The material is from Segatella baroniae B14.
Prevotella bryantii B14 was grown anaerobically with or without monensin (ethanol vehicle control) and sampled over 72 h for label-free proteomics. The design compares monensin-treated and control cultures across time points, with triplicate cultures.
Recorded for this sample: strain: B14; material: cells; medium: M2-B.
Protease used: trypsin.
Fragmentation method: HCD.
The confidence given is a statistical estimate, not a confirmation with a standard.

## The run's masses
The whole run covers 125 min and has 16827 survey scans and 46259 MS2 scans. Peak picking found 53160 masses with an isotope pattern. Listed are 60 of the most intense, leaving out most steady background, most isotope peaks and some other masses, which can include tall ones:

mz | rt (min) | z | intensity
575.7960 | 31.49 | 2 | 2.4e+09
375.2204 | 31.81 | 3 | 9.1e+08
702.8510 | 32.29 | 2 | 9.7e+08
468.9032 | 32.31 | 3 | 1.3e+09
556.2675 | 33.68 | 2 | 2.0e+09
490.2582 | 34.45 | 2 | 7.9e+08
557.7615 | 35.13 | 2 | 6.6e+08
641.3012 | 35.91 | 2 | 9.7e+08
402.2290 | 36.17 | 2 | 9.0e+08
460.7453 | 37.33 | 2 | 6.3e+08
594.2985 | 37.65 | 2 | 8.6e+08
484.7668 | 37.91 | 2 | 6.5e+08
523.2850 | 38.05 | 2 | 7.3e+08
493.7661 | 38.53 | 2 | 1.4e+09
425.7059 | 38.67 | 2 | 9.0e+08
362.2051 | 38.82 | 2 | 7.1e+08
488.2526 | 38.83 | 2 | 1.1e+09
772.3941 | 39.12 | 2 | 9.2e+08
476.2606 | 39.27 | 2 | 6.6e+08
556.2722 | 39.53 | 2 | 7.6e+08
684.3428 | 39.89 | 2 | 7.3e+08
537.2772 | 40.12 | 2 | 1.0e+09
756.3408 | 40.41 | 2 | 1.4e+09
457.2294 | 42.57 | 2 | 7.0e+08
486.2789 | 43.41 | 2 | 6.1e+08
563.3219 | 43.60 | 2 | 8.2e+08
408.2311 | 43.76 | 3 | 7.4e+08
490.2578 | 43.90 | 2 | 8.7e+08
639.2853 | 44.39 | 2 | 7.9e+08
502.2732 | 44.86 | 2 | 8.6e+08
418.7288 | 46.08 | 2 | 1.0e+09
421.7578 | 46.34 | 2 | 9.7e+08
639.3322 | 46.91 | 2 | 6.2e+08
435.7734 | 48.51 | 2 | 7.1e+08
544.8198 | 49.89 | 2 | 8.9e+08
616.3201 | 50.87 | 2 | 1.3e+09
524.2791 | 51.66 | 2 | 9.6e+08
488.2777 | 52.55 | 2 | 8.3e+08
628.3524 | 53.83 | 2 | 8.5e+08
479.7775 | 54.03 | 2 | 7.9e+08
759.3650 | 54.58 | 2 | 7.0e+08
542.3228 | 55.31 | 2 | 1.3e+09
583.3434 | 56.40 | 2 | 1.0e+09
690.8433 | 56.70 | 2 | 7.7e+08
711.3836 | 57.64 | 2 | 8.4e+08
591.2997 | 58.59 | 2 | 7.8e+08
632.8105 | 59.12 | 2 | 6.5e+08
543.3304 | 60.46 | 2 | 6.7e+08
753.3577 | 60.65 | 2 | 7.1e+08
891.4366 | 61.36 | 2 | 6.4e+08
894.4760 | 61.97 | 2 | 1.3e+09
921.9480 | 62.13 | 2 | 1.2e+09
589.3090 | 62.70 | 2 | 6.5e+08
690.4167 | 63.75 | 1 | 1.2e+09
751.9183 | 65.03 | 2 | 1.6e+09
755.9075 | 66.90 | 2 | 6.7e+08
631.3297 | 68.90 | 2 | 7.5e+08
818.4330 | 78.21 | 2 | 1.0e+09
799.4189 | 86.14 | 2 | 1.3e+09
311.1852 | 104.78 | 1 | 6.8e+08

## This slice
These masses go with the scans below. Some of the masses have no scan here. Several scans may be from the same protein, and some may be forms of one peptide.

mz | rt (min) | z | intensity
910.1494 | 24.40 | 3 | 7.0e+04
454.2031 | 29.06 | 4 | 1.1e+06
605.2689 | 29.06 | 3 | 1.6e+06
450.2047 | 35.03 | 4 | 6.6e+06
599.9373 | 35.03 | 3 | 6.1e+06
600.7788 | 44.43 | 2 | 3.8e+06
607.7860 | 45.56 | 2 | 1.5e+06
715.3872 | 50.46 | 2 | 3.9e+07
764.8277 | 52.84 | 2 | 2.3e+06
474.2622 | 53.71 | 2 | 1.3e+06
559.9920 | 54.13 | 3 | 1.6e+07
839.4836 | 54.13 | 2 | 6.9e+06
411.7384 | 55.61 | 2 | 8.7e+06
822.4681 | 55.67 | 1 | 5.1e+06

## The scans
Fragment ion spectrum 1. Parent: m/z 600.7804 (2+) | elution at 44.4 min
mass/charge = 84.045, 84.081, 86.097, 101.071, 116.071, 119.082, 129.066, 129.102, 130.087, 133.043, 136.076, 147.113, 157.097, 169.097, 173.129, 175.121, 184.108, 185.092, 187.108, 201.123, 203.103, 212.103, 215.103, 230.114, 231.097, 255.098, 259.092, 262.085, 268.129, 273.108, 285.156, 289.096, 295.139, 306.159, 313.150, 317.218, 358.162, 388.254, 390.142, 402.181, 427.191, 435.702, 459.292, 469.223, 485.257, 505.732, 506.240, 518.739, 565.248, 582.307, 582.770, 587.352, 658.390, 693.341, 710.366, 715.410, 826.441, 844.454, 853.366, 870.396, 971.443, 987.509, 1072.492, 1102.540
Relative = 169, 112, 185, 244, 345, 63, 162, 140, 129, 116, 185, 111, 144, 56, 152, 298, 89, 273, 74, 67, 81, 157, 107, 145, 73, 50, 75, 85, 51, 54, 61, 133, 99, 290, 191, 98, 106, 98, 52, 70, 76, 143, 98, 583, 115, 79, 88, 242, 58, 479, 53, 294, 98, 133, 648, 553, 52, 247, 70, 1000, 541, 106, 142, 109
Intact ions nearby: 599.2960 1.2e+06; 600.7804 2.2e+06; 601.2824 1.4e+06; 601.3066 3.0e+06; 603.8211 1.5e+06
Peaks accounted for: {"175.121": "y1", "306.159": "y2", "469.223": "y3", "582.307": "y4", "710.366": "y5", "870.396": "y6", "435.702": "y6++", "971.443": "y7", "1072.492": "y8", "129.066": "b2", "230.114": "b3", "693.341": "y5-NH3", "853.366": "y6-NH3", "427.191": "y6-NH3++", "212.103": "b3-H2O", "313.150": "b4-H2O", "101.071": "a2", "185.092": "int. TT-H2O", "203.103": "int. TT", "262.085": "int. TC(cam)", "289.096": "int. C(cam)Q", "390.142": "int. TC(cam)Q", "402.181": "int. C(cam)QL", "565.248": "int. C(cam)QLY", "84.045": "Imm-Q-NH3", "86.097": "Imm-L/I", "133.043": "Imm-C(cam)", "136.076": "Imm-Y"}
Putative IDs:
1) GATTC(cam)QLYMR | high

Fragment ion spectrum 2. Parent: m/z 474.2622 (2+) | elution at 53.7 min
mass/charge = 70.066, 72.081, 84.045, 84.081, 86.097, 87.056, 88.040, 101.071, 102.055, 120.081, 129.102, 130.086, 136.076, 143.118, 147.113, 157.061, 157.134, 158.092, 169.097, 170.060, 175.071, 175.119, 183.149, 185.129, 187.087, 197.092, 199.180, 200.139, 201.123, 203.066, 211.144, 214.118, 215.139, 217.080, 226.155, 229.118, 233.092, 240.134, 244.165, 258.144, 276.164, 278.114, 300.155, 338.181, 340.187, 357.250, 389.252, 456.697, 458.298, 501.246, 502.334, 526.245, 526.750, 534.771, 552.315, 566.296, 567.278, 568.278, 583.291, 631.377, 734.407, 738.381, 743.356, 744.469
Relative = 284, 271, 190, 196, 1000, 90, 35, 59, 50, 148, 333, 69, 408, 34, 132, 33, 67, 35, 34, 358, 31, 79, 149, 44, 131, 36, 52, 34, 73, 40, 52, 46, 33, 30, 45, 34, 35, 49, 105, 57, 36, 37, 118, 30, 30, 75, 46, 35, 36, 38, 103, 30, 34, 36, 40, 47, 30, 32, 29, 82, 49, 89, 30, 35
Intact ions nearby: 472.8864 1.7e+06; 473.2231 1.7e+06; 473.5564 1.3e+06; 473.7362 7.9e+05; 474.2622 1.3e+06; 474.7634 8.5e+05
Peaks accounted for: nothing assigned
Putative IDs: unassigned

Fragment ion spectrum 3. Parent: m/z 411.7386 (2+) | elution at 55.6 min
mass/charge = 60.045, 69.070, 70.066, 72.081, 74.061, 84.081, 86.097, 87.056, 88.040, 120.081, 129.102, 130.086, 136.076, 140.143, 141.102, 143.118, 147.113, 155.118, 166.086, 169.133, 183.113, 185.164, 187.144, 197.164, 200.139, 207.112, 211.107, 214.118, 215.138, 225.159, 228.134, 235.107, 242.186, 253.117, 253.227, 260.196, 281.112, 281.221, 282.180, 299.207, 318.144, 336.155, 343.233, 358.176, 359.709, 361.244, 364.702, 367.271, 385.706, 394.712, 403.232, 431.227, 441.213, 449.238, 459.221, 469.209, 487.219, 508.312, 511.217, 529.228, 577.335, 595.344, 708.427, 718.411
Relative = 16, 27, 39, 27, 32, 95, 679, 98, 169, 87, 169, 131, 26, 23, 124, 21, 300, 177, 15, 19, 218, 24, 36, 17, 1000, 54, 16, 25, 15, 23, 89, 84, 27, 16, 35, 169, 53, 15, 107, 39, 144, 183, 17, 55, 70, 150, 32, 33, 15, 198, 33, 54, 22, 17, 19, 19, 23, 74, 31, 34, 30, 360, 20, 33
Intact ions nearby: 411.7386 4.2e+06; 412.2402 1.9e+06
Peaks accounted for: {"147.113": "y1", "260.196": "y2", "361.244": "y3", "508.312": "y4", "595.344": "y5", "708.427": "y6", "228.134": "b2", "129.102": "y1-H2O", "130.086": "y1-NH3", "242.186": "y2-H2O", "343.233": "y3-H2O", "577.335": "y5-H2O", "211.107": "b2-NH3", "87.056": "a1", "200.139": "a2", "187.144": "int. TI-CO", "207.112": "int. SF-CO", "215.138": "int. TI", "235.107": "int. SF", "318.144": "int. SFT-H2O", "336.155": "int. SFT", "449.238": "int. ISFT", "60.045": "Imm-S", "74.061": "Imm-T", "84.081": "Imm-K-NH3", "86.097": "Imm-L/I", "120.081": "Imm-F"}
Putative IDs:
1) NISFTIK | high

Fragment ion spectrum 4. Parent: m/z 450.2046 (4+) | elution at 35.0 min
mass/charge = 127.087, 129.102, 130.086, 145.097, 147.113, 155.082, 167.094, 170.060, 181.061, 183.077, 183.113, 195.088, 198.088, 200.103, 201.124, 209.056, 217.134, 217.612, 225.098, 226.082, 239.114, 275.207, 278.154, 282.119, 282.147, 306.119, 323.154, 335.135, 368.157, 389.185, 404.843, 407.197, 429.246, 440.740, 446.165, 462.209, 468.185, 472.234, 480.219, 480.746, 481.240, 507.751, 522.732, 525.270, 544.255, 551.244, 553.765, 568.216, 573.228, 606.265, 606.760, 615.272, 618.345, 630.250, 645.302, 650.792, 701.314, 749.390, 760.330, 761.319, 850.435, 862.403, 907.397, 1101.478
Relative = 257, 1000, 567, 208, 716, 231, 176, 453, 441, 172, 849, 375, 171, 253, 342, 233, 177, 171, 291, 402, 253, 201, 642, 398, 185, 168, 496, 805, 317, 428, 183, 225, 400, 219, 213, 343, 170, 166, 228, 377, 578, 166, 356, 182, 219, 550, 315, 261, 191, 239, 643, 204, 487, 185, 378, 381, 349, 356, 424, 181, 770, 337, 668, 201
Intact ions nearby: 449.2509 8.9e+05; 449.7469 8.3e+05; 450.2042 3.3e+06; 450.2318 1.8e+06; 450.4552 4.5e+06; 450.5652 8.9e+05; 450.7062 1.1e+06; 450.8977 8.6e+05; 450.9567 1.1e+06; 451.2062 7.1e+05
Peaks accounted for: {"147.113": "y1", "278.154": "y2", "407.197": "y3", "544.255": "y4", "645.302": "y5", "323.154": "y5++", "760.330": "y6", "907.397": "y7", "522.732": "y8++", "1101.478": "y9", "551.244": "y9++", "615.272": "y10++", "650.792": "y11++", "701.314": "y12++", "129.102": "y1-H2O", "130.086": "y1-NH3", "389.185": "y3-H2O", "606.265": "y10-H2O++", "606.760": "y10-NH3++", "225.098": "b2-H2O", "226.082": "b2-NH3", "282.119": "b3-H2O", "480.219": "b5-H2O", "368.157": "int. THE"}
Putative IDs:
1) QNGPTAQGHFDTHEMK | high

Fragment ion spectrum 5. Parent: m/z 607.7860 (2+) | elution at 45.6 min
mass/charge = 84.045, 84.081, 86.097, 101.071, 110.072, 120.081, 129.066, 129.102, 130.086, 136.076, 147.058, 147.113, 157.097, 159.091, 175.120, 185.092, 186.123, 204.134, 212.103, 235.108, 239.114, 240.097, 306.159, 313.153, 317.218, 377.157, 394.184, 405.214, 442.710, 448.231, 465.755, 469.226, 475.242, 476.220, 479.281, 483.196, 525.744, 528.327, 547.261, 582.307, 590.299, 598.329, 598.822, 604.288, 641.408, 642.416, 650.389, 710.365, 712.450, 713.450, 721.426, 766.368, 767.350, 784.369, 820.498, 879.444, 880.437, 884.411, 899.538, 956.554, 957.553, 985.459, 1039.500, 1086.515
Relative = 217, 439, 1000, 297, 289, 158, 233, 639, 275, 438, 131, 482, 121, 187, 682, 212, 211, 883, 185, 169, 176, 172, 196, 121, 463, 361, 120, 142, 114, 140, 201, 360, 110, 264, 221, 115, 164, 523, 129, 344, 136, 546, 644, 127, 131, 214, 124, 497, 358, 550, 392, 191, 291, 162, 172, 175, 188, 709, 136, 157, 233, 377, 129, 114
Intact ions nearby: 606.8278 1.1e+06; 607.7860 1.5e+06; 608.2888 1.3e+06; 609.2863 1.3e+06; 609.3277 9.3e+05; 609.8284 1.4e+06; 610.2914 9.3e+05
Compared with scan 1, the neutral mass is about 14.01 Da heavier. The peaks in common include scan 1's b2, y1, y2, y3, y4 and y5. Moved by the same mass, divided by the ion's charge: that scan's y6 to 884.411, y6++ to 442.710, y7 to 985.459, y8 to 1086.515.
Peaks accounted for: {"175.120": "y1", "306.159": "y2", "469.226": "y3", "582.307": "y4", "710.365": "y5", "884.411": "y6", "442.710": "y6++", "985.459": "y7", "1086.515": "y8", "129.066": "b2", "212.103": "b3-H2O", "313.153": "b4-H2O", "101.071": "a2", "405.214": "int. QLY", "84.045": "Imm-Q-NH3", "86.097": "Imm-L/I", "136.076": "Imm-Y"}
Putative IDs:
1) GATTC(pam)QLYMR | fairly high

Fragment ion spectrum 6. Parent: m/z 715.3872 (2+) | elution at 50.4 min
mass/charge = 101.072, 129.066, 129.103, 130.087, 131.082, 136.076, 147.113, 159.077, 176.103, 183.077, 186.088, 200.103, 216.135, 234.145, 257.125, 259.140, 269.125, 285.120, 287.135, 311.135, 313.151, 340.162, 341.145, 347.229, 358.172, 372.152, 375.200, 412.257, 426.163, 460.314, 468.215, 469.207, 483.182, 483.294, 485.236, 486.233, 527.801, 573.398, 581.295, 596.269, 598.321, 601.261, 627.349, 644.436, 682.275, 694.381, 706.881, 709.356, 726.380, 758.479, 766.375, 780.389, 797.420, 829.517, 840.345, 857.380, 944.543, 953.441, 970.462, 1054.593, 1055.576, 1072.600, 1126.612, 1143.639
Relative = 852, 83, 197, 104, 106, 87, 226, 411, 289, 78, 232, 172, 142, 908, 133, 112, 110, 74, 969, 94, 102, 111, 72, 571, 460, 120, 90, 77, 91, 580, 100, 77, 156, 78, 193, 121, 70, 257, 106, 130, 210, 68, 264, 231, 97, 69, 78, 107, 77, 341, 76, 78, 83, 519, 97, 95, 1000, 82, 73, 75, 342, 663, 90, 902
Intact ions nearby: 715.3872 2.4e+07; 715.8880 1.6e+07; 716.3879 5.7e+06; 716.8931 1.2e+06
Peaks accounted for: {"147.113": "y1", "234.145": "y2", "347.229": "y3", "460.314": "y4", "573.398": "y5", "644.436": "y6", "758.479": "y7", "829.517": "y8", "944.543": "y9", "1072.600": "y10", "1143.639": "y11", "159.077": "b2", "287.135": "b3", "358.172": "b4", "486.233": "b5", "601.261": "b6", "857.380": "b9", "970.462": "b10", "129.103": "y1-H2O", "130.087": "y1-NH3", "216.135": "y2-H2O", "1054.593": "y10-H2O", "1055.576": "y10-NH3", "527.801": "y10-H2O++", "1126.612": "y11-NH3", "627.349": "y12-H2O++", "269.125": "b3-H2O", "340.162": "b4-H2O", "341.145": "b4-NH3", "469.207": "b5-NH3", "840.345": "b9-NH3", "953.441": "b10-NH3", "131.082": "a2", "259.140": "a3", "186.088": "int. GQ", "200.103": "int. QA", "257.125": "int. GQA", "372.152": "int. DANA", "412.257": "int. NALL", "101.072": "Imm-Q"}
Putative IDs:
1) TGQAQDANALLISK | high

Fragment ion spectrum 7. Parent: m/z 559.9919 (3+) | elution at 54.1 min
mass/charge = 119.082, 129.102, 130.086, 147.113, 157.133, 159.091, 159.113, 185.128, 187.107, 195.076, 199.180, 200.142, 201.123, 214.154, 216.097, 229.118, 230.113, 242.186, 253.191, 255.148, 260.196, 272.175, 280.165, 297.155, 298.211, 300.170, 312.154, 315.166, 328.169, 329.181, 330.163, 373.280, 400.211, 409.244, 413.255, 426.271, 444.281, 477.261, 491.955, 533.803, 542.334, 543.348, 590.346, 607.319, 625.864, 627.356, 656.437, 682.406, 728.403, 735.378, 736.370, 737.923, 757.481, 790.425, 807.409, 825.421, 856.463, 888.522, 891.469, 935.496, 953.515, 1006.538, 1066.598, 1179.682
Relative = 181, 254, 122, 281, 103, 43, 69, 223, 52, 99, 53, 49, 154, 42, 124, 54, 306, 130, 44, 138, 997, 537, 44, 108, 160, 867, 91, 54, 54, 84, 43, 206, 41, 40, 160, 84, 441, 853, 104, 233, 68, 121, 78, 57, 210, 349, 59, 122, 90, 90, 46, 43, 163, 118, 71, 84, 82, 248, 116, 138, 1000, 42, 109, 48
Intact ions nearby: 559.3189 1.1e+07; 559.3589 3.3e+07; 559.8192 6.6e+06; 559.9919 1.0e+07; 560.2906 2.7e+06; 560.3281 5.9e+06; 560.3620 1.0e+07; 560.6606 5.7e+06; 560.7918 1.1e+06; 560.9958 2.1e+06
Peaks accounted for: {"147.113": "y1", "728.403": "y7", "856.463": "y8", "953.515": "y9", "477.261": "y9++", "1066.598": "y10", "533.803": "y10++", "1179.682": "y11", "590.346": "y11++", "625.864": "y12++", "682.406": "y13++", "187.107": "b2", "315.166": "b3", "129.102": "y1-H2O", "130.086": "y1-NH3", "201.123": "y2-NH3", "935.496": "y9-H2O", "737.923": "y14-NH3++", "297.155": "b3-H2O", "159.113": "a2", "298.211": "int. LAL", "329.181": "int. SQL", "426.271": "int. QLAL"}
Putative IDs:
1) VSQLALLPQGRPEAAK | high
Another precursor seems to contribute: TQMTIVPTVK (2+), giving b2 230.113, y4 444.281, y5 543.348, y6 656.437, y7 757.481, y8 888.522

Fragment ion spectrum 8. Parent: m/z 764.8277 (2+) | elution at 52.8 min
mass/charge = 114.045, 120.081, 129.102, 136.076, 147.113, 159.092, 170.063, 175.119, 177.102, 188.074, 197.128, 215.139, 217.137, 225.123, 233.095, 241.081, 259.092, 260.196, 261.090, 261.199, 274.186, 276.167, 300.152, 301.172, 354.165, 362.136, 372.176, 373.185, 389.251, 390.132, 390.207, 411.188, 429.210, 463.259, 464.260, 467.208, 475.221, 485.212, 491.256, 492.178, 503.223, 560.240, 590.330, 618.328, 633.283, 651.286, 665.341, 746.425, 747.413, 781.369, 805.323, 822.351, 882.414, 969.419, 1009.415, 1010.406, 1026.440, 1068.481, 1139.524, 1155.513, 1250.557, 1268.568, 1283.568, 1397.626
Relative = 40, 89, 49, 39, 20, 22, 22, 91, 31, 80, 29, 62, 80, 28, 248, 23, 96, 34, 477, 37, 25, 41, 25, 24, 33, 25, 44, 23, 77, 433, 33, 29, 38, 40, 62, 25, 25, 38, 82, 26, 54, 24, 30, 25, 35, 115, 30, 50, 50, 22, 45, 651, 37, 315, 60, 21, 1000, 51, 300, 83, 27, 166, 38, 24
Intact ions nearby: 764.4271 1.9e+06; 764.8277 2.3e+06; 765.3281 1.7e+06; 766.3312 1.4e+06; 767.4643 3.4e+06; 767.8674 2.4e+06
Peaks accounted for: {"175.119": "y1", "276.167": "y2", "390.207": "y3", "491.256": "y4", "651.286": "y5", "822.351": "y7", "969.419": "y8", "485.212": "y8++", "1026.440": "y9", "1139.524": "y10", "1268.568": "y11", "261.090": "b2", "390.132": "b3", "560.240": "b5", "373.185": "y3-NH3", "633.283": "y5-H2O", "805.323": "y7-NH3", "1009.415": "y9-NH3", "1250.557": "y11-H2O", "233.095": "a2", "362.136": "a3", "241.081": "int. EE-H2O", "259.092": "int. EE", "354.165": "int. EEL-H2O", "372.176": "int. EEL", "120.081": "Imm-F"}
Putative IDs:
1) MEELGFGNC(cam)TNTR | high

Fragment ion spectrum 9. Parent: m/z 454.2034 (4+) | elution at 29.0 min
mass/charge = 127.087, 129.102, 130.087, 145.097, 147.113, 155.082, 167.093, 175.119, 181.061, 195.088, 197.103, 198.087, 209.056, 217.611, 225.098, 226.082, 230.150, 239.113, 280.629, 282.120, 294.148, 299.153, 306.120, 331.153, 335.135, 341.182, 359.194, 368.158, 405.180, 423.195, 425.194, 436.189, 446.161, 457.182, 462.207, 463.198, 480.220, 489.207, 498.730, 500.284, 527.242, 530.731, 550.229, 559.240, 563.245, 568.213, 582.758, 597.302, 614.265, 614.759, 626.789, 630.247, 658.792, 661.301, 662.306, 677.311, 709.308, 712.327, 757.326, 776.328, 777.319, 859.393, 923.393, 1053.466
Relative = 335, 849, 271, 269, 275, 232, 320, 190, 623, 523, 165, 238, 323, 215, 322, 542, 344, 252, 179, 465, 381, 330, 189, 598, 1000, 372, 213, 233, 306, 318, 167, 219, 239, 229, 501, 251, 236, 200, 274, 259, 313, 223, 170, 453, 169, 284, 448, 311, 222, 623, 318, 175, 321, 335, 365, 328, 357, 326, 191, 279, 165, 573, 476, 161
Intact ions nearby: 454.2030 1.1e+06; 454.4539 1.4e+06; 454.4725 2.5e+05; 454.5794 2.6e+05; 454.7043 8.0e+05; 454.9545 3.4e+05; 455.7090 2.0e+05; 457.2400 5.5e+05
Relative to scan 4, this peptide measures about 16.00 Da heavier. Shared peaks include that scan's y1. Shifted by that mass, divided by the ion's charge: that scan's y2 to 294.148, y3 to 423.195, y5 to 661.301, y5++ to 331.153, y6 to 776.328.
Peaks accounted for: {"147.113": "y1", "294.148": "y2", "423.195": "y3", "280.629": "y4++", "661.301": "y5", "331.153": "y5++", "776.328": "y6", "923.393": "y7", "462.207": "y7++", "530.731": "y8++", "559.240": "y9++", "658.792": "y11++", "709.308": "y12++", "129.102": "y1-H2O", "130.087": "y1-NH3", "230.150": "y2-CH4SO", "359.194": "y3-CH4SO", "405.180": "y3-H2O", "597.302": "y5-CH4SO", "299.153": "y5-CH4SO++", "712.327": "y6-CH4SO", "859.393": "y7-CH4SO", "498.730": "y8-CH4SO++", "527.242": "y9-CH4SO++", "550.229": "y9-H2O++", "614.265": "y10-H2O++", "614.759": "y10-NH3++", "626.789": "y11-CH4SO++", "677.311": "y12-CH4SO++", "225.098": "b2-H2O", "226.082": "b2-NH3", "282.120": "b3-H2O", "480.220": "b5-H2O", "368.158": "int. THE", "457.182": "int. GHFD"}
Putative IDs:
1) QNGPTAQGHFDTHEM(ox)K | high

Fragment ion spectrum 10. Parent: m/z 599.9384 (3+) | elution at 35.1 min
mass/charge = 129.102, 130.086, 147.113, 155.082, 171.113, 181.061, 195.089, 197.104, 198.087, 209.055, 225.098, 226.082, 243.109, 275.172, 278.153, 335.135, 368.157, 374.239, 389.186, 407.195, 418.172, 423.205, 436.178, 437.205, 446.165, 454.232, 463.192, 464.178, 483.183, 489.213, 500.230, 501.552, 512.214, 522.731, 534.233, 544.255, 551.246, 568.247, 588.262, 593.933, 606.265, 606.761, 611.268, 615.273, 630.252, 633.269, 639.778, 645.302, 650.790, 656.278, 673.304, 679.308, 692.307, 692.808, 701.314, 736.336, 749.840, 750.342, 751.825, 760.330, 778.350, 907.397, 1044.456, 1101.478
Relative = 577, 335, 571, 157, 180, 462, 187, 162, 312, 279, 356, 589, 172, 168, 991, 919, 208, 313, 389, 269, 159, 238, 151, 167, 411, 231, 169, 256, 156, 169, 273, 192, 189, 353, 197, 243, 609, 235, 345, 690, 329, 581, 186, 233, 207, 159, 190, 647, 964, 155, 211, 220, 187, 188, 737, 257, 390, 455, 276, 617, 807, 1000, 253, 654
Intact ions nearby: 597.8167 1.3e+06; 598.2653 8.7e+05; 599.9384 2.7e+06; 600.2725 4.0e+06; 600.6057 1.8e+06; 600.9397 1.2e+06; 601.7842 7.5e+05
Same neutral mass as scan 4, in a different charge state and at about the same time. Shared peaks include that scan's y6, y7, y8++, y9, y9++, y10++, y11++ and y12++.
Peaks accounted for: {"147.113": "y1", "278.153": "y2", "407.195": "y3", "544.255": "y4", "645.302": "y5", "760.330": "y6", "907.397": "y7", "1044.456": "y8", "522.731": "y8++", "1101.478": "y9", "551.246": "y9++", "615.273": "y10++", "650.790": "y11++", "701.314": "y12++", "749.840": "y13++", "500.230": "y13+++", "778.350": "y14++", "243.109": "b2", "129.102": "y1-H2O", "130.086": "y1-NH3", "389.186": "y3-H2O", "606.265": "y10-H2O++", "606.761": "y10-NH3++", "692.307": "y12-H2O++", "692.808": "y12-NH3++", "225.098": "b2-H2O", "226.082": "b2-NH3", "736.336": "b8-H2O", "437.205": "b9-H2O++", "568.247": "b11-H2O++", "751.825": "b14-H2O++", "593.933": "precursor-H2O+++", "155.082": "int. GP", "195.089": "int. GH", "368.157": "int. THE", "483.183": "int. DTHE", "750.342": "y13++ 13C"}
Putative IDs:
1) QNGPTAQGHFDTHEMK | high

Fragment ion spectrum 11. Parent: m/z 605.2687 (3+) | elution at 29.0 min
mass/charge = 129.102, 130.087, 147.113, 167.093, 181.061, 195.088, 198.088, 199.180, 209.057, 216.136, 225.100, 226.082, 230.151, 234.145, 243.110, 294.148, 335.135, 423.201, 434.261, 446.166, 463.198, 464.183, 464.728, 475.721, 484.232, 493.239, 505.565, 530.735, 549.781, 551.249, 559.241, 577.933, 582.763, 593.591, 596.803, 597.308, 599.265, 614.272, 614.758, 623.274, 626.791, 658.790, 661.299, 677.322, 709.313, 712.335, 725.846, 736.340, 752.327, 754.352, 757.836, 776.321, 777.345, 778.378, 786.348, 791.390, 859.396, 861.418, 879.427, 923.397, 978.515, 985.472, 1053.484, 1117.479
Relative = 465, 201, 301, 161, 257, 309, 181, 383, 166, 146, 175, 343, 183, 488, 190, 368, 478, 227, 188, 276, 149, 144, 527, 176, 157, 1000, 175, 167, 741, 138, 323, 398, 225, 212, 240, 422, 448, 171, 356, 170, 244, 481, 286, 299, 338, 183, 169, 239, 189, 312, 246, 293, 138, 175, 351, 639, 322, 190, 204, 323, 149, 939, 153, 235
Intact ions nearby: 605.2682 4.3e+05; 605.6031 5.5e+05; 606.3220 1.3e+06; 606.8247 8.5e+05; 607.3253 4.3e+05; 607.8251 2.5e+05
Same neutral mass as scan 9, at another charge and at about the same time. The peaks in common include that scan's y2, y5, y6, y7, y8++, y9++, y11++ and y12++.
Peaks accounted for: {"147.113": "y1", "294.148": "y2", "661.299": "y5", "776.321": "y6", "923.397": "y7", "530.735": "y8++", "1117.479": "y9", "559.241": "y9++", "623.274": "y10++", "658.790": "y11++", "709.313": "y12++", "757.836": "y13++", "505.565": "y13+++", "786.348": "y14++", "243.110": "b2", "754.352": "b8", "129.102": "y1-H2O", "130.087": "y1-NH3", "230.151": "y2-CH4SO", "859.396": "y7-CH4SO", "1053.484": "y9-CH4SO", "614.272": "y10-H2O++", "614.758": "y10-NH3++", "626.791": "y11-CH4SO++", "777.345": "y14-H2O++", "225.100": "b2-H2O", "226.082": "b2-NH3", "551.249": "b6-H2O", "736.340": "b8-H2O", "752.327": "b14-NH3++", "599.265": "precursor-H2O+++"}
Putative IDs:
1) QNGPTAQGHFDTHEM(ox)K | high

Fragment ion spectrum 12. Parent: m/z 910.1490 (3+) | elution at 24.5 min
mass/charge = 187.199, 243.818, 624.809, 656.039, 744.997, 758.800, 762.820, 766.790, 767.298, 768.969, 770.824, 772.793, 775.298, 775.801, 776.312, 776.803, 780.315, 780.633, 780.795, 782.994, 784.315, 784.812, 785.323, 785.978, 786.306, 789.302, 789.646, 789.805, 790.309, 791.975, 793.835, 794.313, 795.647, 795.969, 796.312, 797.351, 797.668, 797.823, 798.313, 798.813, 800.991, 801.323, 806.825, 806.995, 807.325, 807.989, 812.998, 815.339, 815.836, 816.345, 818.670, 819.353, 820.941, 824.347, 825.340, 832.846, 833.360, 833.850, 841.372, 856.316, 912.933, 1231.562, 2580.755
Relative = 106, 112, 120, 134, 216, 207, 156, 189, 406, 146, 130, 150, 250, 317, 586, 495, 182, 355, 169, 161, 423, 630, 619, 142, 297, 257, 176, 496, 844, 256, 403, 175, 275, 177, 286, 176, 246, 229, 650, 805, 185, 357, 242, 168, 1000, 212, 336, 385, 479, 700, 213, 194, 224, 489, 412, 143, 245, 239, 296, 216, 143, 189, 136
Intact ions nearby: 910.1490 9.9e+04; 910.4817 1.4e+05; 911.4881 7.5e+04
Peaks accounted for: nothing assigned
Putative IDs: no peptide assigned

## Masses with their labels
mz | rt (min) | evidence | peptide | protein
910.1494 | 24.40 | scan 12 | unknown | -
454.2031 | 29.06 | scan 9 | QNGPTAQGHFDTHEM(ox)K | frdB
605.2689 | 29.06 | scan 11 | QNGPTAQGHFDTHEM(ox)K | frdB
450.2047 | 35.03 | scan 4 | QNGPTAQGHFDTHEMK | frdB
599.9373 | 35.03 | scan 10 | QNGPTAQGHFDTHEMK | frdB
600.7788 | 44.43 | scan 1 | GATTC(cam)QLYMR | frdB
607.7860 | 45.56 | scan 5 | GATTC(pam)QLYMR | frdB
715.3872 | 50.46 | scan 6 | TGQAQDANALLISK | frdB
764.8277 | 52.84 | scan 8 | MEELGFGNC(cam)TNTR | frdB
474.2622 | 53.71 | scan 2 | unknown | -
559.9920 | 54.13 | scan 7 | VSQLALLPQGRPEAAK | frdB
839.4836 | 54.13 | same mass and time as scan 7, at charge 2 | VSQLALLPQGRPEAAK | frdB
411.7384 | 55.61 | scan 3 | NISFTIK | frdB
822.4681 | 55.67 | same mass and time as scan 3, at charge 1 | NISFTIK | frdB

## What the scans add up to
- Scans 1, 3, 4, 5, 6, 7, 8, 9, 10 and 11: 6 peptides of Fumarate reductase, iron-sulfur protein (frdB, D8DXM5, Segatella baroniae). These scans cover residues 4-10, 14-29, 85-94, 139-152, 187-202 and 211-223 of its 252 residues.